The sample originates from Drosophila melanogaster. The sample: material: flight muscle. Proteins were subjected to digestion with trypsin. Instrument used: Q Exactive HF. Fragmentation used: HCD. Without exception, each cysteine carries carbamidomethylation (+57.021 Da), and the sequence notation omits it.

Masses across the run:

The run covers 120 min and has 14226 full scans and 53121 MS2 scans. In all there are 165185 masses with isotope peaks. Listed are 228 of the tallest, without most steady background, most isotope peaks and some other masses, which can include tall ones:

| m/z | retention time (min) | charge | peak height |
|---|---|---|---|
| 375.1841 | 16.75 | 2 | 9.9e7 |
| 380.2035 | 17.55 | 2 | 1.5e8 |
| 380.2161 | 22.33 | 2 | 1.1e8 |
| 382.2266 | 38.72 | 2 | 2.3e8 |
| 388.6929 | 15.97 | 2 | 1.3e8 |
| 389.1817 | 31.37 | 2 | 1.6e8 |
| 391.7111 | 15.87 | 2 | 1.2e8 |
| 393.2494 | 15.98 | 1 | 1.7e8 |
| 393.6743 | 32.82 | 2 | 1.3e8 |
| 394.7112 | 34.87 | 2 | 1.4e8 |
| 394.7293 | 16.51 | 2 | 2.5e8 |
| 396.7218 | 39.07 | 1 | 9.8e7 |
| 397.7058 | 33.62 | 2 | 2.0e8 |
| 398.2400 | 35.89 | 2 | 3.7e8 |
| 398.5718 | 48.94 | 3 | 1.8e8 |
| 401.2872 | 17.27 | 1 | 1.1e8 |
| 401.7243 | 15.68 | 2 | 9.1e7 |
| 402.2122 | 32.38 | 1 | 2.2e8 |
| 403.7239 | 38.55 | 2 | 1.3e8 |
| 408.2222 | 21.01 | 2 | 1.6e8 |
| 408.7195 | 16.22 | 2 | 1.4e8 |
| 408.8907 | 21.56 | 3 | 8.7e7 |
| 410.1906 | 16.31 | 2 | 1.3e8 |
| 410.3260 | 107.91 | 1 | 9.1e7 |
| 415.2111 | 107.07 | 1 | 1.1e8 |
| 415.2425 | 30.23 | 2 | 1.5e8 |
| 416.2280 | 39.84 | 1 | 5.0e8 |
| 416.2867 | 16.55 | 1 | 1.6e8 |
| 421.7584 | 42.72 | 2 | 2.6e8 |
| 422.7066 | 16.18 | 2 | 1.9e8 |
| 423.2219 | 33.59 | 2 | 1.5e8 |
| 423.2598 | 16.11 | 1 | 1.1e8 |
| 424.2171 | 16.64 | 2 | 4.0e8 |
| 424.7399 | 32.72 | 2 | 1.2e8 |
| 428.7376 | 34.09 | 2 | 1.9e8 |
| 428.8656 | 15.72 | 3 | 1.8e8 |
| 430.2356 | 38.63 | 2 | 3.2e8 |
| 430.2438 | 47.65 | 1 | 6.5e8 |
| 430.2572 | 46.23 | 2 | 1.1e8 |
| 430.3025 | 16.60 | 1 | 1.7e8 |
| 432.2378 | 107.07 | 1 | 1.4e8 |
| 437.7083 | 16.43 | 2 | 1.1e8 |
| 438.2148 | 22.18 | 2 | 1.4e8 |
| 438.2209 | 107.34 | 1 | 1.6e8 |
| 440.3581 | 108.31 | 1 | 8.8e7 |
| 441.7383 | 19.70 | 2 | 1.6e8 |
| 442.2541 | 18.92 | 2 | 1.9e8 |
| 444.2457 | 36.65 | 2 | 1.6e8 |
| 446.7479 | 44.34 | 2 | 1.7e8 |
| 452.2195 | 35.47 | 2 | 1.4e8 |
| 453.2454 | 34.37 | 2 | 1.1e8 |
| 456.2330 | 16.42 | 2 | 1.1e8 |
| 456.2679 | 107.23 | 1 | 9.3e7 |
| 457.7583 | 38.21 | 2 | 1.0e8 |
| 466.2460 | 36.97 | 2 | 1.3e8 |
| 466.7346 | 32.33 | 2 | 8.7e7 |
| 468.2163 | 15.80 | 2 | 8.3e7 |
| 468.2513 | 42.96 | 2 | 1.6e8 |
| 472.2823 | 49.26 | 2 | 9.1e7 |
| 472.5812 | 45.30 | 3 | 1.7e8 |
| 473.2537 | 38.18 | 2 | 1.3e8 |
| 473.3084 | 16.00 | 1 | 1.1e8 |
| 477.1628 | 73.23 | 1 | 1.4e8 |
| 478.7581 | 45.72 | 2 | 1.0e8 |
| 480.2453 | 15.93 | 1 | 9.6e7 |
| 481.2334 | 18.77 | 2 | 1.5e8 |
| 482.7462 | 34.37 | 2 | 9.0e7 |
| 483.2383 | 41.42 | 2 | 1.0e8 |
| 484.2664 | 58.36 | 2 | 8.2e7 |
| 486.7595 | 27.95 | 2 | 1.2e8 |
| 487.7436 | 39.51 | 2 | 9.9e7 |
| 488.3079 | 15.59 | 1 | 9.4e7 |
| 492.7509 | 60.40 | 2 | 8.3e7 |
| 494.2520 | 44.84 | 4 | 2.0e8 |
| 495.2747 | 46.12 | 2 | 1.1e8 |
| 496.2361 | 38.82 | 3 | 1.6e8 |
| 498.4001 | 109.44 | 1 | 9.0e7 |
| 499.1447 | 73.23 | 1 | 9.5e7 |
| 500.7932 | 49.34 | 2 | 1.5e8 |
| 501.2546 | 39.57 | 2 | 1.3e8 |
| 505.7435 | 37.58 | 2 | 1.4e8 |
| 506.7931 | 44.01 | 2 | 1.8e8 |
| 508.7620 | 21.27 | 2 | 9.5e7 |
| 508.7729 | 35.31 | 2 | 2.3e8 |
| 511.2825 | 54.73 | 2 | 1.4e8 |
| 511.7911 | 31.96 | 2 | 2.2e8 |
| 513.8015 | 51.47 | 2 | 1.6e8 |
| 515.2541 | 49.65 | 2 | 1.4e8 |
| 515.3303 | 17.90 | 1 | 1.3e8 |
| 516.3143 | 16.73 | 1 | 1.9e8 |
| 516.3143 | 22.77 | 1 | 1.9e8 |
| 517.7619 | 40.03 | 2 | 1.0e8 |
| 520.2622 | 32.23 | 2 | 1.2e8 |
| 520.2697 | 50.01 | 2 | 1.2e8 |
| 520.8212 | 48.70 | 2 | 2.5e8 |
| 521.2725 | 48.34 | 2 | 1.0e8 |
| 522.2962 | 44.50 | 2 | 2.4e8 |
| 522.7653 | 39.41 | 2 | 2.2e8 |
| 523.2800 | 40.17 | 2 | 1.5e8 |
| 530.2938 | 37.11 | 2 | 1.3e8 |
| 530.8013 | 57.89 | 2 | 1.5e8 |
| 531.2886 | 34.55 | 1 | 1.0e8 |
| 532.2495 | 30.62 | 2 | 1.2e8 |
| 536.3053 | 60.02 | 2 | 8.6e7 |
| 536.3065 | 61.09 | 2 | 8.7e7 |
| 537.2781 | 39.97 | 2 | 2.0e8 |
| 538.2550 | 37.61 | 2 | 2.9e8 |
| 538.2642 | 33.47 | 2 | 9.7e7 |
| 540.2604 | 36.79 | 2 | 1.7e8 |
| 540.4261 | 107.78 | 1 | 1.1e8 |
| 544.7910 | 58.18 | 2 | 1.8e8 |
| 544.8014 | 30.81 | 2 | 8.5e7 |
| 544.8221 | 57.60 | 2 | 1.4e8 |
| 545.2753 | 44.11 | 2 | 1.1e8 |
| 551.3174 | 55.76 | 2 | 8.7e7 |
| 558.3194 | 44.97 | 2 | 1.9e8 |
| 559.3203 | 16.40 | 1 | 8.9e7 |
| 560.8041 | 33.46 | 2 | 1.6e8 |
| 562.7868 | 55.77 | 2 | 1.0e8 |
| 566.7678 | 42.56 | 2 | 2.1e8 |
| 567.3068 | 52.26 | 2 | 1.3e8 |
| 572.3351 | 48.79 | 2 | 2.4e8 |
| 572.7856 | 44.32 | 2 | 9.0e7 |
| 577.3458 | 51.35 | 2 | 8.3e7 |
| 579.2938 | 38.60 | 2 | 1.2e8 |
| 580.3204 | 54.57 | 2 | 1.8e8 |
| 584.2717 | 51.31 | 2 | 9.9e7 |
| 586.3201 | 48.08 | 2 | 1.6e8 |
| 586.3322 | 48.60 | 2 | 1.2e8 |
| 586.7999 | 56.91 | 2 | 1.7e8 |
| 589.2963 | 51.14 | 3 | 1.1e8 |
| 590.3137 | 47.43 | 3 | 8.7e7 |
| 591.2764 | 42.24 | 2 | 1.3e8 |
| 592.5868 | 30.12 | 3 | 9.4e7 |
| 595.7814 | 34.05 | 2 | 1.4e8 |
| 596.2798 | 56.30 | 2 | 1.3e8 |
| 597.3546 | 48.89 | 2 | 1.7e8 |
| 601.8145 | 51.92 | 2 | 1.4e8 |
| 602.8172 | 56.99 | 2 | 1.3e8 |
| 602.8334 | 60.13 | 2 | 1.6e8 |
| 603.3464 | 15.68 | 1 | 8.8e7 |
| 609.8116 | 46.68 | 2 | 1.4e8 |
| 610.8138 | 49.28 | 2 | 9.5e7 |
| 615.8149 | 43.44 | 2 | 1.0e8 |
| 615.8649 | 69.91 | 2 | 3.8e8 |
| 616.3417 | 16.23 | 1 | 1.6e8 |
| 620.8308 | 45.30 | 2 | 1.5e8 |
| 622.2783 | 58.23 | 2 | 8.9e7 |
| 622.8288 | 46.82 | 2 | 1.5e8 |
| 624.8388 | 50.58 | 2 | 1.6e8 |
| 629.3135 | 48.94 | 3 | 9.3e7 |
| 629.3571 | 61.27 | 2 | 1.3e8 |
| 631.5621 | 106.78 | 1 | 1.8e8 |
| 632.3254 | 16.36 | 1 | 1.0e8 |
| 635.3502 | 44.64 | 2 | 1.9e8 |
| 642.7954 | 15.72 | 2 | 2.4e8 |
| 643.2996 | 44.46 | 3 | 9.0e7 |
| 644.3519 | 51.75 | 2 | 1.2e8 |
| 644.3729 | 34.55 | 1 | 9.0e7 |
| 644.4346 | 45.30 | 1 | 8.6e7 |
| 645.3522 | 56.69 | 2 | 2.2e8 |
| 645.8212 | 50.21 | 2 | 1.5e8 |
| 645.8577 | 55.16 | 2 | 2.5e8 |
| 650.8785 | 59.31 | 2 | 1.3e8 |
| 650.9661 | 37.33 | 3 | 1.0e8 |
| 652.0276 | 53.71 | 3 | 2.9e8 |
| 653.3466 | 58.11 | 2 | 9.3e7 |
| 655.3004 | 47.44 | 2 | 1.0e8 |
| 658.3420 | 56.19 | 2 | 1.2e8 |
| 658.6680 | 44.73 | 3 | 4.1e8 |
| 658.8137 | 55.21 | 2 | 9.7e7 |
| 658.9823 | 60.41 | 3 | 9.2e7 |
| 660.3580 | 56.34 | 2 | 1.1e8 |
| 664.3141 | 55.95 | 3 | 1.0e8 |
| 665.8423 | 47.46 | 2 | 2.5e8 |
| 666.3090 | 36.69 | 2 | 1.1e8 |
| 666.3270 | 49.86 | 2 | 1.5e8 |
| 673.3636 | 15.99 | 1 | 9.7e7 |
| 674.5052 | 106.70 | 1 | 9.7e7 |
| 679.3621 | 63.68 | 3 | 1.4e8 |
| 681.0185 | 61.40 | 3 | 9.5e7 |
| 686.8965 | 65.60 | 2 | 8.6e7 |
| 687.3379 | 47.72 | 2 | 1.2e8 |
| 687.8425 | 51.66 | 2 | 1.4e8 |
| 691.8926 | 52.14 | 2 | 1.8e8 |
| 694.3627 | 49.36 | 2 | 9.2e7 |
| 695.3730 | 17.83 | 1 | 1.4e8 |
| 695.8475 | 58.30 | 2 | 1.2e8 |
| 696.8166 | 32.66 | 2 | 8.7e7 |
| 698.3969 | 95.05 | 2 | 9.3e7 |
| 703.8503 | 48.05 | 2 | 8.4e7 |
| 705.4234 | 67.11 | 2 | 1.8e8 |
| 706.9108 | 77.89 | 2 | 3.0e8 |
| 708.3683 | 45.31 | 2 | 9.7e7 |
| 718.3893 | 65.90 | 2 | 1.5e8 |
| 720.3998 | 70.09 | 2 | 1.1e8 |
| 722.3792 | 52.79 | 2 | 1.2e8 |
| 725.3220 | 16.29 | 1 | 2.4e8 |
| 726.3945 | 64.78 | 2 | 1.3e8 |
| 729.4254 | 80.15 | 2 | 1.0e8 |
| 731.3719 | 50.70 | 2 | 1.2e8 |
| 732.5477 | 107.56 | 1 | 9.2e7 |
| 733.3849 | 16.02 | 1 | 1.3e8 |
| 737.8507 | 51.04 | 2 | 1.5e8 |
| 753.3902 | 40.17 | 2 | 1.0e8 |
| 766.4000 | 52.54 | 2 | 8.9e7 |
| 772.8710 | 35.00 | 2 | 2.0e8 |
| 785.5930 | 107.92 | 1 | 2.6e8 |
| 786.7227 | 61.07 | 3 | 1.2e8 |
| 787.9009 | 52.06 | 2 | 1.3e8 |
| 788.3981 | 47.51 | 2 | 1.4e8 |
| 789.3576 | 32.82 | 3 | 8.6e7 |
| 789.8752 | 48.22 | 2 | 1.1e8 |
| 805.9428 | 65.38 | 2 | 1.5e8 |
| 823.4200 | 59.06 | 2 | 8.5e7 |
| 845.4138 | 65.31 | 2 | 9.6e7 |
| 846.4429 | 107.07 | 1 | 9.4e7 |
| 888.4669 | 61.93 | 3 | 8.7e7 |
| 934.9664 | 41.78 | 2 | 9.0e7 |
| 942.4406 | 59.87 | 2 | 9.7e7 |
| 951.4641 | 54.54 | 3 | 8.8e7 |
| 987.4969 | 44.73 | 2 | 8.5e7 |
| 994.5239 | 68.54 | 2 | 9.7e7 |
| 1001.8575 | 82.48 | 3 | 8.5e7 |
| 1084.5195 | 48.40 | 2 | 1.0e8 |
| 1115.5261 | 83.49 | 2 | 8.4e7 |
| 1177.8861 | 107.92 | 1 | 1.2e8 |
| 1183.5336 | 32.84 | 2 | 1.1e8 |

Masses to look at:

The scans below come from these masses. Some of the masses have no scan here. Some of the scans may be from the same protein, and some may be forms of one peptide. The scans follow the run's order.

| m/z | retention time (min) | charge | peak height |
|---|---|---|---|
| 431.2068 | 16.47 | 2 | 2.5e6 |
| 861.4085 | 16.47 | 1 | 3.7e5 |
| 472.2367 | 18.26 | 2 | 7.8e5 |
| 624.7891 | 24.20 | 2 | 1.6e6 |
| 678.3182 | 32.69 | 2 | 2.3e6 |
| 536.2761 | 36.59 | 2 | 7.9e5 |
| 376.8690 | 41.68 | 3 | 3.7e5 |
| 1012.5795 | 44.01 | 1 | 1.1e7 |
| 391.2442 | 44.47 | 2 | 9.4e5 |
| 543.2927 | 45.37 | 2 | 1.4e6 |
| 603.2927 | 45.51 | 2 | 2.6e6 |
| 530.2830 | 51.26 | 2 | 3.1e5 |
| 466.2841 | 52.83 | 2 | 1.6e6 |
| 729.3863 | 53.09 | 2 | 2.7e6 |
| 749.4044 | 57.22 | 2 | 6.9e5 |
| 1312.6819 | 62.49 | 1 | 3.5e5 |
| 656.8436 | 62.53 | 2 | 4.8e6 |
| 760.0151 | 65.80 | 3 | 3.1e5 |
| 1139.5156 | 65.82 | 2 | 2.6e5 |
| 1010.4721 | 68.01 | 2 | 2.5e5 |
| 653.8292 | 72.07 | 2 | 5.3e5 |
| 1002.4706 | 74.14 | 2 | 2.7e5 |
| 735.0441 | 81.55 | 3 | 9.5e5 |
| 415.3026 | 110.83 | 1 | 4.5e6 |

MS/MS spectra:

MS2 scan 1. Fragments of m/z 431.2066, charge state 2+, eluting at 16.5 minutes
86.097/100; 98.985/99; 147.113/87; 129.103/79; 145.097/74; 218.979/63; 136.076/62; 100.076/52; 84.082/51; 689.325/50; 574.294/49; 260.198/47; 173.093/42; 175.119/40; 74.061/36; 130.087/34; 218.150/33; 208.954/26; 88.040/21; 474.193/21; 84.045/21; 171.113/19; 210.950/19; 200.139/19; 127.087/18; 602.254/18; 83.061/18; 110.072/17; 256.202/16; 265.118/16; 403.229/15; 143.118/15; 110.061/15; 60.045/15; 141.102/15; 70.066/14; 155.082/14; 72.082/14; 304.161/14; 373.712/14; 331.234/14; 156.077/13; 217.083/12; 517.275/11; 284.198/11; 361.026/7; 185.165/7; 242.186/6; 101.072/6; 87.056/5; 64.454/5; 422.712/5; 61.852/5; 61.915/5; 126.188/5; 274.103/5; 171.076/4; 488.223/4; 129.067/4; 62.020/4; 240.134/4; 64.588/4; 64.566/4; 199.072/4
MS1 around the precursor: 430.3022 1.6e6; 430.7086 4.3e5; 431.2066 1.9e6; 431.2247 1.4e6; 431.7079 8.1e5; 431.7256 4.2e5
Fragment matches: 72.08 (immonium V); 74.06 (immonium T); 84.05 (immonium E-H2O); 87.06 (immonium N); 88.04 (immonium D); 145.10 (a2); 155.08 (b2-H2O); 173.09 (b2); 175.12 (y1); 274.10 (internal-TDG); 304.16 (y2); 403.23 (y3); 517.28 (y4); 574.29 (y5); 689.33 (y6)
Assignment: ATDGNVER
Assignment confidence: almost certain, 99%
Also possible: none

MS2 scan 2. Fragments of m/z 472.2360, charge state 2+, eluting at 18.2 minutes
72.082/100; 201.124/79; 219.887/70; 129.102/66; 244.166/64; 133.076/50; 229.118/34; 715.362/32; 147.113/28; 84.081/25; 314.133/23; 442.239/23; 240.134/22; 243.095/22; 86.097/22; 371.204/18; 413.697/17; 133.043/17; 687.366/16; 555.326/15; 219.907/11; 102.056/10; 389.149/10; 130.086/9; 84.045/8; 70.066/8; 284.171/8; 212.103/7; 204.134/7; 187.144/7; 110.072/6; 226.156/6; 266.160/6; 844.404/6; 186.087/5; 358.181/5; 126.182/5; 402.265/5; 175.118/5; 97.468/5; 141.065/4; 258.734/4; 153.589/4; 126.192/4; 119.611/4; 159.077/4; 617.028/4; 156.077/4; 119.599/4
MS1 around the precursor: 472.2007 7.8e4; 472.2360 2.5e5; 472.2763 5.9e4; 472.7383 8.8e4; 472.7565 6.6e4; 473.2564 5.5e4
Fragment matches: 72.08 (immonium V); 84.05 (immonium E-H2O); 84.08 (immonium K-NH3); 86.10 (immonium L/I); 102.06 (immonium E); 110.07 (immonium H); 129.10 (y1-H2O); 130.09 (y1-NH3); 133.04 (immonium C(cam)); 141.07 (internal-AS-H2O); 147.11 (y1); 159.08 (internal-AS); 201.12 (a2); 229.12 (b2); 266.16 (y2-H2O); 284.17 (y2); 358.18 (y6²⁺); 371.20 (y3); 389.15 (b3); 413.70 (y7-H2O²⁺); 442.24 (y4); 555.33 (y5); 715.36 (y6); 844.40 (y7)
Assignment: VECLASHK
Assignment confidence: almost certain, 99%
Also possible: none

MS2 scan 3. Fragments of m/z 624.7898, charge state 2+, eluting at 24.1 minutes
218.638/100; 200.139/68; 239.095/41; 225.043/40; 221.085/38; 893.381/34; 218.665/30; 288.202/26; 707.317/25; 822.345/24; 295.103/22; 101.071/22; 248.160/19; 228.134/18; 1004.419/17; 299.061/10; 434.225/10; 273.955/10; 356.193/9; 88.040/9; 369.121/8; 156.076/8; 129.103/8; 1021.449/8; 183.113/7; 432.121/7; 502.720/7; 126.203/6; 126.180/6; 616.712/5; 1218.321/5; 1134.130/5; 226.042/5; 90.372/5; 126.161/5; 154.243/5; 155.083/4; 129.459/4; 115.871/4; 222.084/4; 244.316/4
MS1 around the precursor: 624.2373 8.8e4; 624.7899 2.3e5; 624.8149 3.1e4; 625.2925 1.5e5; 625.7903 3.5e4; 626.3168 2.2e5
Fragment matches: 88.04 (immonium D); 101.07 (immonium Q); 129.10 (y1-H2O); 200.14 (a2); 228.13 (b2); 248.16 (y2); 356.19 (b3); 434.23 (y4); 707.32 (y7); 822.35 (y8); 893.38 (y9); 1004.42 (y10-NH3); 1021.45 (y10)
Assignment: NLQADGSEGETK
Assignment confidence: almost certain, 99%
Also possible: none

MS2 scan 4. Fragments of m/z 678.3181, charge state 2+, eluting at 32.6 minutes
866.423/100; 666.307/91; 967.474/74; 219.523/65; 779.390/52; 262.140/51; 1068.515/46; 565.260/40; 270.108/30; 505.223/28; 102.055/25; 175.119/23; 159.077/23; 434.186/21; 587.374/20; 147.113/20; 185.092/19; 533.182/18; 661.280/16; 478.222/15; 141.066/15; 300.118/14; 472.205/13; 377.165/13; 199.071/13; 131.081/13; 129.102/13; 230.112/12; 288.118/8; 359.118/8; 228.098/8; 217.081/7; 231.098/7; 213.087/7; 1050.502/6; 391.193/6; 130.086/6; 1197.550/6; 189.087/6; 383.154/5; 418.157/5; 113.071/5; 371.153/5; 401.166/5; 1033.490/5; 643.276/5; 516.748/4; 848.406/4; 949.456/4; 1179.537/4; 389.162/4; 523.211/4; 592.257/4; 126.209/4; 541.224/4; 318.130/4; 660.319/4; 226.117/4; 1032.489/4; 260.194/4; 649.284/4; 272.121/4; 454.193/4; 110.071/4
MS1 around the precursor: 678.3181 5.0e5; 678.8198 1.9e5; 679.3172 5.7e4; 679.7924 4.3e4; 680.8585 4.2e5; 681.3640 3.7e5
Fragment matches: 102.06 (immonium E); 131.08 (a2); 141.07 (b2-H2O); 159.08 (b2); 175.12 (y1); 189.09 (internal-TS); 199.07 (internal-SE-H2O); 213.09 (internal-ET-H2O); 217.08 (internal-SE); 231.10 (internal-ET); 270.11 (b3-H2O); 288.12 (b3); 300.12 (internal-SET-H2O); 318.13 (internal-SET); 371.15 (b4-H2O); 389.16 (b4); 391.19 (y3); 472.21 (b5-H2O); 478.22 (y4); 565.26 (y5); 649.28 (y6-NH3); 666.31 (y6); 779.39 (y7); 848.41 (y8-H2O); 866.42 (y8); 949.46 (y9-H2O); 967.47 (y9); 1050.50 (y10-H2O); 1068.52 (y10); 1179.54 (y11-H2O); 1197.55 (y11)
Assignment: ASETTSLTSSSER
Assignment confidence: almost certain, 99%
Also possible: none

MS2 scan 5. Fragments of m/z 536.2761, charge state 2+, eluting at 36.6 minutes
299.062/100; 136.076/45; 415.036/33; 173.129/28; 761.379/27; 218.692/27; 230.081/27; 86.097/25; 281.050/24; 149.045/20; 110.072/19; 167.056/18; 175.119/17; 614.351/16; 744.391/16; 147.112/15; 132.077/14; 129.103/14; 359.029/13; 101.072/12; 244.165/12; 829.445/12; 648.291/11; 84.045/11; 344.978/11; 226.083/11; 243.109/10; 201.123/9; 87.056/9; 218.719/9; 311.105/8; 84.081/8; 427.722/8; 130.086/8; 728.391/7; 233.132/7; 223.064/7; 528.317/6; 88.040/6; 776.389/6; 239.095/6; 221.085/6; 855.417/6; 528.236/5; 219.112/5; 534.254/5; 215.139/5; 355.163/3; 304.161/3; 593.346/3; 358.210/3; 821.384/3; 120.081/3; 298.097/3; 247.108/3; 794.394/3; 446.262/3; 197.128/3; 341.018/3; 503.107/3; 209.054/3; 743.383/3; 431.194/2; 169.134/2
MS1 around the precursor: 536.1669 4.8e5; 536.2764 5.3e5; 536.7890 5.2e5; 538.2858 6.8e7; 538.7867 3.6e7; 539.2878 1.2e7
Fragment matches: 84.05 (immonium Q-NH3); 84.08 (immonium K-NH3); 86.10 (immonium L/I); 87.06 (a1); 88.04 (immonium D); 101.07 (immonium Q); 129.10 (y1-H2O); 130.09 (y1-NH3); 147.11 (y1); 226.08 (b2-NH3); 243.11 (b2); 446.26 (y4); 614.35 (y6); 728.39 (y7); 829.45 (y8)
Assignment: NQTNPADALK
Assignment confidence: highly likely, 90%
Also possible: none

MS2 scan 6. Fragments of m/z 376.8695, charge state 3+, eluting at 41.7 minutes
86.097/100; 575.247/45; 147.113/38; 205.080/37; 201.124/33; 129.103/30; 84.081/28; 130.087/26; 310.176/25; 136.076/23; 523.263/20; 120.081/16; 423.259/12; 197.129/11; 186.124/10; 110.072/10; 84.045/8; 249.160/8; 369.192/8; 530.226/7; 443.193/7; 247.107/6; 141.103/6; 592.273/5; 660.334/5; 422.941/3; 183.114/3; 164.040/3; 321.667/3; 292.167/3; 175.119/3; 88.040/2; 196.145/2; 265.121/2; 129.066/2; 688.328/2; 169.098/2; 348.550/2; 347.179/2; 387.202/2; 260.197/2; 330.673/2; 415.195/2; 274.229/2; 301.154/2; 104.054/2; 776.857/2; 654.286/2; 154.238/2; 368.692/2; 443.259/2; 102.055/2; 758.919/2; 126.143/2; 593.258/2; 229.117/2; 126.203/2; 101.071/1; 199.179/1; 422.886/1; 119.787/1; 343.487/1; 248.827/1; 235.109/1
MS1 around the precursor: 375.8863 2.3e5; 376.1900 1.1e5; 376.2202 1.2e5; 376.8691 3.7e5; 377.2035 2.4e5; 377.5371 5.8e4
Fragment matches: no assignments
Assignment: unknown

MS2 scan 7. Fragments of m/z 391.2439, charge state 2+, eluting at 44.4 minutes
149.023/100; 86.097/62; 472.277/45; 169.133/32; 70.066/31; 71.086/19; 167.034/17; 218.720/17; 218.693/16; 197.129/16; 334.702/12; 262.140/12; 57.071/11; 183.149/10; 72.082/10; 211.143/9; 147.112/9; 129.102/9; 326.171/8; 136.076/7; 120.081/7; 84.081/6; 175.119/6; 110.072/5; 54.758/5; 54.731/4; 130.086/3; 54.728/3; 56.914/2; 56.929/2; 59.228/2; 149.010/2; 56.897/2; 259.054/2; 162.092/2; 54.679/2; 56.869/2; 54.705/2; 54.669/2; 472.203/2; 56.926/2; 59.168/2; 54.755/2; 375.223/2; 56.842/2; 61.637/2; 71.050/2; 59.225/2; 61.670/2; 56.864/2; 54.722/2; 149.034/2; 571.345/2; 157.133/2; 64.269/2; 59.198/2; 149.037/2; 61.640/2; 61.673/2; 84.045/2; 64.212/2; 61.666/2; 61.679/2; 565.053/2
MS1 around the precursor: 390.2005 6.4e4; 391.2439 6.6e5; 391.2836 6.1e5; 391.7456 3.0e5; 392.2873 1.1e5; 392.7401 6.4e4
Fragment matches: 70.07 (immonium P); 72.08 (immonium V); 84.08 (immonium K-NH3); 86.10 (immonium L/I); 129.10 (y1-H2O); 130.09 (y1-NH3); 147.11 (y1); 183.15 (a2); 211.14 (b2); 262.14 (y2); 326.17 (internal-PLD); 334.70 (y6²⁺); 375.22 (y3); 472.28 (y4); 571.35 (y5)
Assignment: LPVPLDK
Assignment confidence: almost certain, 99%
Also possible: none

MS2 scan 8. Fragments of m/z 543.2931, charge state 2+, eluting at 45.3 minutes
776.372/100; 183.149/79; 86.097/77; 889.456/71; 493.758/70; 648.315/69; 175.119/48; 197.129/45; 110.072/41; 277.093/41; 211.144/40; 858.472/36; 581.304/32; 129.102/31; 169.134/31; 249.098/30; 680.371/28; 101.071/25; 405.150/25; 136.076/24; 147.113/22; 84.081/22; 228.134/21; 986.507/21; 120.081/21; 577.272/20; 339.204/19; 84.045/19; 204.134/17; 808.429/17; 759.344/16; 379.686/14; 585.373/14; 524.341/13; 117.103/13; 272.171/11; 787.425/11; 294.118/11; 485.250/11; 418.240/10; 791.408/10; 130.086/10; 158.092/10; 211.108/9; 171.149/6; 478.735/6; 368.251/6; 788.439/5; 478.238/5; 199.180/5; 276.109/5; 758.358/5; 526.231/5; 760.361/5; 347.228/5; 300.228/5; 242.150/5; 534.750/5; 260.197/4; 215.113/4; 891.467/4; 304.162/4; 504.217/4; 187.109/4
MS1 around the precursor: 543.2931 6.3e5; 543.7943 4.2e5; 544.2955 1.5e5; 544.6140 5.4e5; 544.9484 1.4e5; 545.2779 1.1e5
Fragment matches: 84.05 (immonium E-H2O); 86.10 (immonium L/I); 101.07 (immonium Q); 158.09 (y1-NH3); 169.13 (a2); 175.12 (y1); 183.15 (internal-PL-CO); 197.13 (b2); 211.14 (internal-PL); 242.15 (internal-LQ); 304.16 (y2); 339.20 (internal-PLQ); 379.69 (y6-H2O²⁺); 485.25 (y8-NH3²⁺); 493.76 (y8²⁺); 577.27 (y4); 648.32 (y5); 758.36 (y6-H2O); 759.34 (y6-NH3); 776.37 (y6); 889.46 (y7); 986.51 (y8)
Assignment: VPLQACLER
Assignment confidence: almost certain, 99%
Also possible: none

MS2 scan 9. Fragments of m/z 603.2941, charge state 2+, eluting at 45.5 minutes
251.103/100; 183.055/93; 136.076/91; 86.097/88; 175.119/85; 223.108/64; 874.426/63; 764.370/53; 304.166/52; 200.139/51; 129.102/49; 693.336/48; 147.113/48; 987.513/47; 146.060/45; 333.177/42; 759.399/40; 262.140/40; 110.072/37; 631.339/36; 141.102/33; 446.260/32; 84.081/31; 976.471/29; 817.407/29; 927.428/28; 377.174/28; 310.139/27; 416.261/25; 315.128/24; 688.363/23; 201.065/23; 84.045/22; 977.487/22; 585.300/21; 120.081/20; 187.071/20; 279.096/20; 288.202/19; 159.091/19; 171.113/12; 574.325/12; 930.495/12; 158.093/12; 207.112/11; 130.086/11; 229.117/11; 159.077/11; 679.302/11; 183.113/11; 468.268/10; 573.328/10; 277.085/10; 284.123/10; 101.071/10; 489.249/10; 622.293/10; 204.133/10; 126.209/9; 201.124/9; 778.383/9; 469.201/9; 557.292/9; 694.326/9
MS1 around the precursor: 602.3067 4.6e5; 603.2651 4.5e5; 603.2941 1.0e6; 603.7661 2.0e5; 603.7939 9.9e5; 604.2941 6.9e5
Fragment matches: no assignments
Assignment: unassigned

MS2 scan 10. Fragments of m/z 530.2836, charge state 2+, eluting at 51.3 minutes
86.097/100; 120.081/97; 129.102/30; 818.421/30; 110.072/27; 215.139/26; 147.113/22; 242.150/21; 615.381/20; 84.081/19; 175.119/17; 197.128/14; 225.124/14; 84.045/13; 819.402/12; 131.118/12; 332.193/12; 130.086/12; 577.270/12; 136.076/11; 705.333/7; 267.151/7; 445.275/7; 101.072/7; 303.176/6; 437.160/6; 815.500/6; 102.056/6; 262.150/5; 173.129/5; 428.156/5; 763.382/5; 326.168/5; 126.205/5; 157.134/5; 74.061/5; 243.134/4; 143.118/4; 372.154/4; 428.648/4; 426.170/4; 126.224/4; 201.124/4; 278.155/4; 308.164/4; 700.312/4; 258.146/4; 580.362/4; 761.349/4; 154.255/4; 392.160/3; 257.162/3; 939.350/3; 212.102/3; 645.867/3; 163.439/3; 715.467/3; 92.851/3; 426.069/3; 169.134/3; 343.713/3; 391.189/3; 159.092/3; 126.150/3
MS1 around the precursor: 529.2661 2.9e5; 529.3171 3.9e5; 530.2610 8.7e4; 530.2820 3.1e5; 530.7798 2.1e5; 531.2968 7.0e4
Fragment matches: 84.05 (immonium E-H2O); 86.10 (immonium L/I); 101.07 (immonium Q); 102.06 (immonium E); 159.09 (immonium W); 175.12 (y1); 225.12 (b2-NH3); 242.15 (b2); 262.15 (y2); 391.19 (y3); 577.27 (y4); 705.33 (y5); 818.42 (y6)
Assignment: LQLQWESR
Assignment confidence: almost certain, 99%
Also possible: none

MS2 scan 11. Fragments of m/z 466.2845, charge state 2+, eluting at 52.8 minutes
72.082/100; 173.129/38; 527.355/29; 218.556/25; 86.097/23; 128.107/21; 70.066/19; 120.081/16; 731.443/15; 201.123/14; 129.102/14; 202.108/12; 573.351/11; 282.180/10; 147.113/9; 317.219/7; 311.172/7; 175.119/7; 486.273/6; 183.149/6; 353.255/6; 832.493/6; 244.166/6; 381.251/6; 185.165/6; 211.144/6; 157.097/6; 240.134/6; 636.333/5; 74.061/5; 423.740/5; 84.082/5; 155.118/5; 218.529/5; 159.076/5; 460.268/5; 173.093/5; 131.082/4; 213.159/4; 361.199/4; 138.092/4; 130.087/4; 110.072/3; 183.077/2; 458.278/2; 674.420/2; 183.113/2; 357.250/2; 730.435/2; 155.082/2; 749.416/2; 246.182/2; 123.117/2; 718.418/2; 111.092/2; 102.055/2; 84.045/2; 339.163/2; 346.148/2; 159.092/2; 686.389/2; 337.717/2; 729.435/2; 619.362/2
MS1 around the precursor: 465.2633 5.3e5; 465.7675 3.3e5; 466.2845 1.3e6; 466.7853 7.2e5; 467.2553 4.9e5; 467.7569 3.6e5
Fragment matches: 70.07 (immonium P); 72.08 (immonium V); 74.06 (immonium T); 84.08 (immonium K-NH3); 86.10 (immonium L/I); 120.08 (immonium F); 129.10 (y1-H2O); 130.09 (y1-NH3); 131.08 (internal-TG-CO); 147.11 (y1); 159.08 (internal-TG); 173.13 (a2); 183.11 (b2-H2O); 183.15 (internal-PL-CO); 201.12 (b2); 211.14 (internal-PL); 240.13 (b3-H2O); 246.18 (y2); 282.18 (internal-PLA); 317.22 (y3); 337.72 (y6²⁺); 381.25 (internal-PLAV); 527.36 (y5); 674.42 (y6); 686.39 (b7); 731.44 (y7); 832.49 (y8)
Assignment: VTGFPLAVK
Assignment confidence: almost certain, 99%
Also possible: none

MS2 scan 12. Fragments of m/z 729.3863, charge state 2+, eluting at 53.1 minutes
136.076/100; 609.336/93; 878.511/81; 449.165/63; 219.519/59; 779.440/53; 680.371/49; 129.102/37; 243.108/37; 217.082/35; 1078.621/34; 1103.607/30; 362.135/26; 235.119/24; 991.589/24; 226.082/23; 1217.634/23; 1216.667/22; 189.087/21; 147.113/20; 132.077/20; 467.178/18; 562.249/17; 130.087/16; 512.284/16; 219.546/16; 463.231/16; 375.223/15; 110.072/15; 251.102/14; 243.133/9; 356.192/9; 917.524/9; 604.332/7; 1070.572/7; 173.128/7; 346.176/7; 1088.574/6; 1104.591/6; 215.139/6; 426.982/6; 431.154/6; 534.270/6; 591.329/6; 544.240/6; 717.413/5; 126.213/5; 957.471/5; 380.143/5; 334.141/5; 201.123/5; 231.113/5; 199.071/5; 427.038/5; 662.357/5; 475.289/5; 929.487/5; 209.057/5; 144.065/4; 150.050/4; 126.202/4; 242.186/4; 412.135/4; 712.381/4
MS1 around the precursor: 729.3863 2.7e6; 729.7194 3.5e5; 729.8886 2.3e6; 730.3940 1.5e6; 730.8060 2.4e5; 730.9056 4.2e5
Fragment matches: 110.07 (immonium H); 129.10 (y1-H2O); 130.09 (y1-NH3); 136.08 (immonium Y); 147.11 (y1); 173.13 (internal-SI-CO); 189.09 (a2); 199.07 (b2-H2O); 201.12 (internal-SI); 217.08 (b2); 235.12 (internal-PH); 251.10 (internal-YS); 362.14 (b3-H2O); 375.22 (y3); 380.14 (b3); 449.17 (b4-H2O); 463.23 (internal-PHLD); 467.18 (b4); 512.28 (y4); 562.25 (b5-H2O); 591.33 (y5-H2O); 609.34 (y5); 662.36 (y6-H2O); 680.37 (y6); 779.44 (y7); 878.51 (y8); 991.59 (y9); 1078.62 (y10)
Assignment: DTYSIVVAPHLDK
Assignment confidence: almost certain, 99%
Also possible: none

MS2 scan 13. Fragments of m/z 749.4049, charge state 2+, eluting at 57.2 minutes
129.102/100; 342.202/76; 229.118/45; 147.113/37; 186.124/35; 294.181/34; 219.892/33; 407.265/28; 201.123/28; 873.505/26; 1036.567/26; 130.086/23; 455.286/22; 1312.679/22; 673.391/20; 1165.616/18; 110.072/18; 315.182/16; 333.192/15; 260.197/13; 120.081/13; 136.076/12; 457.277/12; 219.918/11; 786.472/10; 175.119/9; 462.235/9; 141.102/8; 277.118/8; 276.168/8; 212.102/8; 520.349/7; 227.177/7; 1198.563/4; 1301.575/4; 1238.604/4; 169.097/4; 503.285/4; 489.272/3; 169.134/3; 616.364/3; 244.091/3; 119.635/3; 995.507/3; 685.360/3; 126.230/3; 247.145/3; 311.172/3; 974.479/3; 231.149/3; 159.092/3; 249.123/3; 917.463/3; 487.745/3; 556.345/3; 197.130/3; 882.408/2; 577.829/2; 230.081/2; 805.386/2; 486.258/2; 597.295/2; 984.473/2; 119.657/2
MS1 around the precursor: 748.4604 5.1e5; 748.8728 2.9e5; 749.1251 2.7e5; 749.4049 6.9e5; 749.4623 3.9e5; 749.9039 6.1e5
Fragment matches: 120.08 (immonium F); 129.10 (y1-H2O); 130.09 (y1-NH3); 136.08 (immonium Y); 147.11 (y1); 169.10 (b2-NH3); 186.12 (b2); 260.20 (y2); 315.18 (b3-H2O); 333.19 (b3); 462.24 (b4); 486.26 (y4-NH3); 503.29 (y4); 616.36 (y5); 673.39 (y6); 786.47 (y7); 873.51 (y8); 1036.57 (y9); 1165.62 (y10); 1238.60 (b11); 1312.68 (y11)
Assignment: GKFEYSLGLNELK
Assignment confidence: almost certain, 99%
Also possible: none

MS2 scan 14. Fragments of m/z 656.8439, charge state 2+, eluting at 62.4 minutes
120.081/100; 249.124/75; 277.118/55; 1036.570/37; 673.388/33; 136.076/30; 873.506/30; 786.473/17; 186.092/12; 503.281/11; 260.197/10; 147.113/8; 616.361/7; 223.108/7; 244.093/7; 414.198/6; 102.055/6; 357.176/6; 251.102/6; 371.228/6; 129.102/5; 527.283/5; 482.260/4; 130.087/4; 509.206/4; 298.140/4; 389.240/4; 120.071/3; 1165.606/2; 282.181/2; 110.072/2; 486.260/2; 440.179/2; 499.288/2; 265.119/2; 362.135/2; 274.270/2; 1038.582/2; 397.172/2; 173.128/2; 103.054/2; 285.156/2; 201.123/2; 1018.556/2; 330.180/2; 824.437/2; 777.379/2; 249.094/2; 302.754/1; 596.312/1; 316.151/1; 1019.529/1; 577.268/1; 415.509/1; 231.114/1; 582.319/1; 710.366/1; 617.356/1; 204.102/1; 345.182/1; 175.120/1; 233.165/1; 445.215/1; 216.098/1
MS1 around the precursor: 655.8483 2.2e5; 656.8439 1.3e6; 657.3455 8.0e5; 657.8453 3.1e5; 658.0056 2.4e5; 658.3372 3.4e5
Against scan 13, the neutral mass is about 185.12 Da lighter. Shared peaks include that scan's y2, y4, y5, y6, y7, y8, y9 and y10. Shifted by that mass: that scan's b4 to 277.12 (b2 here).
Fragment matches: 102.06 (immonium E); 120.08 (immonium F); 129.10 (y1-H2O); 130.09 (y1-NH3); 136.08 (immonium Y); 147.11 (y1); 173.13 (internal-SL-CO); 201.12 (internal-SL); 216.10 (internal-NE-CO); 223.11 (internal-YS-CO); 244.09 (internal-NE); 249.12 (a2); 251.10 (internal-YS); 260.20 (y2); 277.12 (b2); 285.16 (internal-GLN); 357.18 (internal-LNE); 371.23 (y3-H2O); 389.24 (y3); 414.20 (internal-GLNE); 440.18 (b3); 486.26 (y4-NH3); 503.28 (y4); 509.21 (b4-H2O); 616.36 (y5); 673.39 (y6); 786.47 (y7); 873.51 (y8); 1018.56 (y9-H2O); 1019.53 (y9-NH3); 1036.57 (y9); 1165.61 (y10)
Assignment: FEYSLGLNELK
Assignment confidence: almost certain, 99%
Also possible: none

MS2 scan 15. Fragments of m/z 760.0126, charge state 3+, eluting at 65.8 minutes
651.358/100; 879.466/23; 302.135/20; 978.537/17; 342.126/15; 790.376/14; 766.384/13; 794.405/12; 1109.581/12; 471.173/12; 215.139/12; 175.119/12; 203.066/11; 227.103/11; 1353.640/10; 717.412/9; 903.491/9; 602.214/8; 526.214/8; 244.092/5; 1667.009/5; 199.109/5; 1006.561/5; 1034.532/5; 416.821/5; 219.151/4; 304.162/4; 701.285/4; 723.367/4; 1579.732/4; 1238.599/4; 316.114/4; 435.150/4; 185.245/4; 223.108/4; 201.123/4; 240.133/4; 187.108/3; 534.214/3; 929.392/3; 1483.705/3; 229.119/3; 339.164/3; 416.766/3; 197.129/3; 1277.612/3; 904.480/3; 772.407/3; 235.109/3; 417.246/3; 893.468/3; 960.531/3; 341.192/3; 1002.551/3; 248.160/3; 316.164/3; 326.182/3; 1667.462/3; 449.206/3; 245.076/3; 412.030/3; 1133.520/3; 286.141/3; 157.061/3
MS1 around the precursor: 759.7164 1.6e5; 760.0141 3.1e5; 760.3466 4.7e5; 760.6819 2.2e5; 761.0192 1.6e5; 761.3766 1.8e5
Fragment matches: 175.12 (y1); 199.11 (internal-PE-CO); 201.12 (internal-LD-CO); 203.07 (b2); 227.10 (internal-PE); 229.12 (internal-LD); 235.11 (internal-FS); 245.08 (internal-ED); 302.14 (b3); 304.16 (y2); 326.18 (y5²⁺); 417.25 (y3); 449.21 (b4); 471.17 (internal-PEDE); 602.21 (internal-PEDEM); 651.36 (y5); 701.29 (internal-PEDEMV); 766.38 (y6); 790.38 (y13²⁺); 879.47 (y7); 960.53 (y8-H2O); 978.54 (y8); 1109.58 (y9); 1353.64 (y11); 1579.73 (y13)
Assignment: SDVFSYPEDEMVLDPHLER
Assignment confidence: highly likely, 90%
Also possible: none
Likely also present: EINEMWDQIITK (2+), giving 248.16 (y2); 717.41 (y6); 903.49 (y7); 1034.53 (y8); 1277.61 (y10)

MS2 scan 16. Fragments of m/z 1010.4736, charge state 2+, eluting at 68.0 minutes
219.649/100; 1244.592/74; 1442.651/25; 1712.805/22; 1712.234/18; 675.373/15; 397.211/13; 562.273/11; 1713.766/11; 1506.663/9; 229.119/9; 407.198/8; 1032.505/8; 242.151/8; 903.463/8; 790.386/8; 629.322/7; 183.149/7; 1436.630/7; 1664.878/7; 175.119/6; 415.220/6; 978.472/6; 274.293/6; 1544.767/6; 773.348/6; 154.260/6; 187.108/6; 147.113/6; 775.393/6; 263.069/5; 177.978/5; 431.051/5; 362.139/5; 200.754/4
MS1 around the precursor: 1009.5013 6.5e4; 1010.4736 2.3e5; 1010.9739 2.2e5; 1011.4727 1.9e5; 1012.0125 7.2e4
Fragment matches: 175.12 (y1); 229.12 (b2); 362.14 (internal-VDM(ox)); 397.21 (b4-H2O); 415.22 (b4); 562.27 (y4); 629.32 (b6); 790.39 (y6); 903.46 (y7); 978.47 (prec-CH4SO²⁺); 1032.51 (y8); 1244.59 (y10); 1442.65 (y12-CH4SO); 1506.66 (y12)
Assignment: LDVSVDM(ox)PDELDLSNWR
Assignment confidence: almost certain, 99%
Also possible: none

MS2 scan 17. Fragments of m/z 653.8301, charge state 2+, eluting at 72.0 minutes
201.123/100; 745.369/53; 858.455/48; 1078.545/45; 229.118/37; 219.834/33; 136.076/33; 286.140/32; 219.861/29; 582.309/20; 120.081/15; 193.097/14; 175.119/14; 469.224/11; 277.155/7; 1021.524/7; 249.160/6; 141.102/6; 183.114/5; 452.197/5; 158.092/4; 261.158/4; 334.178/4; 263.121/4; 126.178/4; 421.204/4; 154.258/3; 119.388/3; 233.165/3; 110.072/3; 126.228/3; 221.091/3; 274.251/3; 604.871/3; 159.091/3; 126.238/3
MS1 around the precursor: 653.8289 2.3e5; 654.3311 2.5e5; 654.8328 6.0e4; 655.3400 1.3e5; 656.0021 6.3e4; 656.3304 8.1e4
Fragment matches: 136.08 (immonium Y); 158.09 (y1-NH3); 175.12 (y1); 193.10 (internal-GY-CO); 201.12 (a2); 221.09 (internal-GY); 229.12 (b2); 249.16 (internal-YL-CO); 277.16 (internal-YL); 286.14 (b3); 334.18 (internal-LGY); 452.20 (y3-NH3); 469.22 (y3); 582.31 (y4); 745.37 (y5); 858.46 (y6); 1021.52 (y7); 1078.55 (y8)
Assignment: DLGYLYLYMR
Assignment confidence: almost certain, 99%
Also possible: none

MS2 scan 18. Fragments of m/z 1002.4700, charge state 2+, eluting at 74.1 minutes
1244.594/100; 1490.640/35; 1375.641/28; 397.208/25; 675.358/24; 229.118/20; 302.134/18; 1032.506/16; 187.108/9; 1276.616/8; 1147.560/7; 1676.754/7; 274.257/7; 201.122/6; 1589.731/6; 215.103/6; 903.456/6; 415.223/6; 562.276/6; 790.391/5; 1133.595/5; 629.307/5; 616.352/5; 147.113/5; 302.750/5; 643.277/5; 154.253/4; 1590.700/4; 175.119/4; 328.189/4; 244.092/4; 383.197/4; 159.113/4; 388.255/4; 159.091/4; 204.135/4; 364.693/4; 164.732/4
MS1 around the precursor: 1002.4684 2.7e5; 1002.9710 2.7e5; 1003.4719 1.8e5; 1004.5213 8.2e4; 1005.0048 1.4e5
Relative to scan 16, the neutral mass is about 16.01 Da lighter. Recurring here: that scan's b4, b6, y1, y4, y6, y7, y8 and y10. Shifted by that mass: scan 16's y12 to 1490.64.
Fragment matches: 159.09 (immonium W); 159.11 (internal-VS-CO); 175.12 (y1); 187.11 (internal-VS); 201.12 (a2); 215.10 (internal-DV); 229.12 (b2); 302.13 (internal-DVS); 328.19 (b3); 397.21 (b4-H2O); 415.22 (b4); 562.28 (y4); 629.31 (b6); 675.36 (y5); 790.39 (y6); 903.46 (y7); 1032.51 (y8); 1147.56 (y9); 1244.59 (y10); 1375.64 (y11); 1490.64 (y12); 1589.73 (y13); 1676.75 (y14)
Assignment: LDVSVDMPDELDLSNWR
Assignment confidence: almost certain, 99%
Also possible: none

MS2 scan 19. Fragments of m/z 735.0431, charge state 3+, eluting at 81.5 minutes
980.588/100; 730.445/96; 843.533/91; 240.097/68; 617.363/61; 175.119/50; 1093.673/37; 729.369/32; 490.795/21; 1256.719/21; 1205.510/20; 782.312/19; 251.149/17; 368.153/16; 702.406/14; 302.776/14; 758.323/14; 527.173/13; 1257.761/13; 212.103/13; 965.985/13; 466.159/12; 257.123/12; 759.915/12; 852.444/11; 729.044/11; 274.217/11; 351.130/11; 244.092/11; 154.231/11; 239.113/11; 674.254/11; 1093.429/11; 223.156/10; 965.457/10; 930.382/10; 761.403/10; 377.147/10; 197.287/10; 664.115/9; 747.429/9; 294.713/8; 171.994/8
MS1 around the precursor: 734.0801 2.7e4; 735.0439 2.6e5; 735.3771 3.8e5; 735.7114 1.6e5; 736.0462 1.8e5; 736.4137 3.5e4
Fragment matches: 175.12 (y1); 223.16 (internal-LH-CO); 239.11 (b2-H2O); 240.10 (b2-NH3); 244.09 (internal-QD); 251.15 (internal-LH); 257.12 (b2); 368.15 (b3-NH3); 377.15 (internal-NDF); 490.80 (y8²⁺); 617.36 (y5); 702.41 (y11²⁺); 729.04 (prec-H2O³⁺); 729.37 (prec-NH3³⁺); 730.45 (y6); 759.92 (y12²⁺); 782.31 (b7-H2O); 843.53 (y7); 852.44 (y14²⁺); 980.59 (y8); 1093.43 (b9-NH3); 1093.67 (y9); 1205.51 (b10-H2O); 1256.72 (y10)
Assignment: QQQDANDFYLHLLTLLDR
Assignment confidence: almost certain, 99%
Also possible: none

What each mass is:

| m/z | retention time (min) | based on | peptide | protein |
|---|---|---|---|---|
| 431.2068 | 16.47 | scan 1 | ATDGNVER | Usp5 |
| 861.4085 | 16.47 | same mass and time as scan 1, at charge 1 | ATDGNVER | Usp5 |
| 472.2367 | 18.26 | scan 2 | VECLASHK | Usp5 |
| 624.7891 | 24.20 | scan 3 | NLQADGSEGETK | Uncharacterized protein, isoform F (Q2PDY3) |
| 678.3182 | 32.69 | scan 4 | ASETTSLTSSSER | Uncharacterized protein, isoform F (Q2PDY3) |
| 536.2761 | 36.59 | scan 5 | NQTNPADALK | Usp5 |
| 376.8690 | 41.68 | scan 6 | unassigned | - |
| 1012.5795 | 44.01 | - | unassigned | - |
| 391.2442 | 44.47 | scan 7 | LPVPLDK | Usp5 |
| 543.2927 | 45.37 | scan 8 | VPLQACLER | Usp5 |
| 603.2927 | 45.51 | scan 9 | unassigned | - |
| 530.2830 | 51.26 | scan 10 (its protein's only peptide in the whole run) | LQLQWESR | Fatty acyl-CoA reductase (Q9W459) (rests on one peptide) |
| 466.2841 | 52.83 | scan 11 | VTGFPLAVK | Usp5 |
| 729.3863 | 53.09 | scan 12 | DTYSIVVAPHLDK | Usp5 |
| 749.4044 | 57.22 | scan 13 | GKFEYSLGLNELK | Prip |
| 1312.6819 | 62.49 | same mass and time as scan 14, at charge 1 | FEYSLGLNELK | Prip |
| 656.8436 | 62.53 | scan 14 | FEYSLGLNELK | Prip |
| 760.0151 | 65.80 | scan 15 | SDVFSYPEDEMVLDPHLER | Usp5 |
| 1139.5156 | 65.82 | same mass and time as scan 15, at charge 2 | SDVFSYPEDEMVLDPHLER | Usp5 |
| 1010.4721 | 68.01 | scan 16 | LDVSVDM(ox)PDELDLSNWR | Usp5 |
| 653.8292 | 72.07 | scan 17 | DLGYLYLYMR | Usp5 |
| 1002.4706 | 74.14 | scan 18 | LDVSVDMPDELDLSNWR | Usp5 |
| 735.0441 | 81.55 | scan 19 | QQQDANDFYLHLLTLLDR | Usp5 |
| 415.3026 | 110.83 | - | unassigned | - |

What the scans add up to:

- Scans 1, 2, 5, 7, 8, 11, 12, 15, 16, 17, 18 and 19: 11 peptides of Ubiquitin carboxyl-terminal hydrolase (Usp5, Q9VZU7). These scans cover residues 123-135, 244-252, 262-280, 432-449, 453-462, 469-476, 489-495, 529-537, 589-605, 720-727 and 816-825 of its 827 residues.
- Scans 3 and 4: 2 peptides of Uncharacterized protein, isoform F (Dmel\CG7255, Q2PDY3). These scans cover residues 16-27 and 436-448 of its 1063 residues.
- Scans 13 and 14: 2 peptides of MIP17260p (Prip, D3DMU9). These scans cover residues 2-14 of its 270 residues.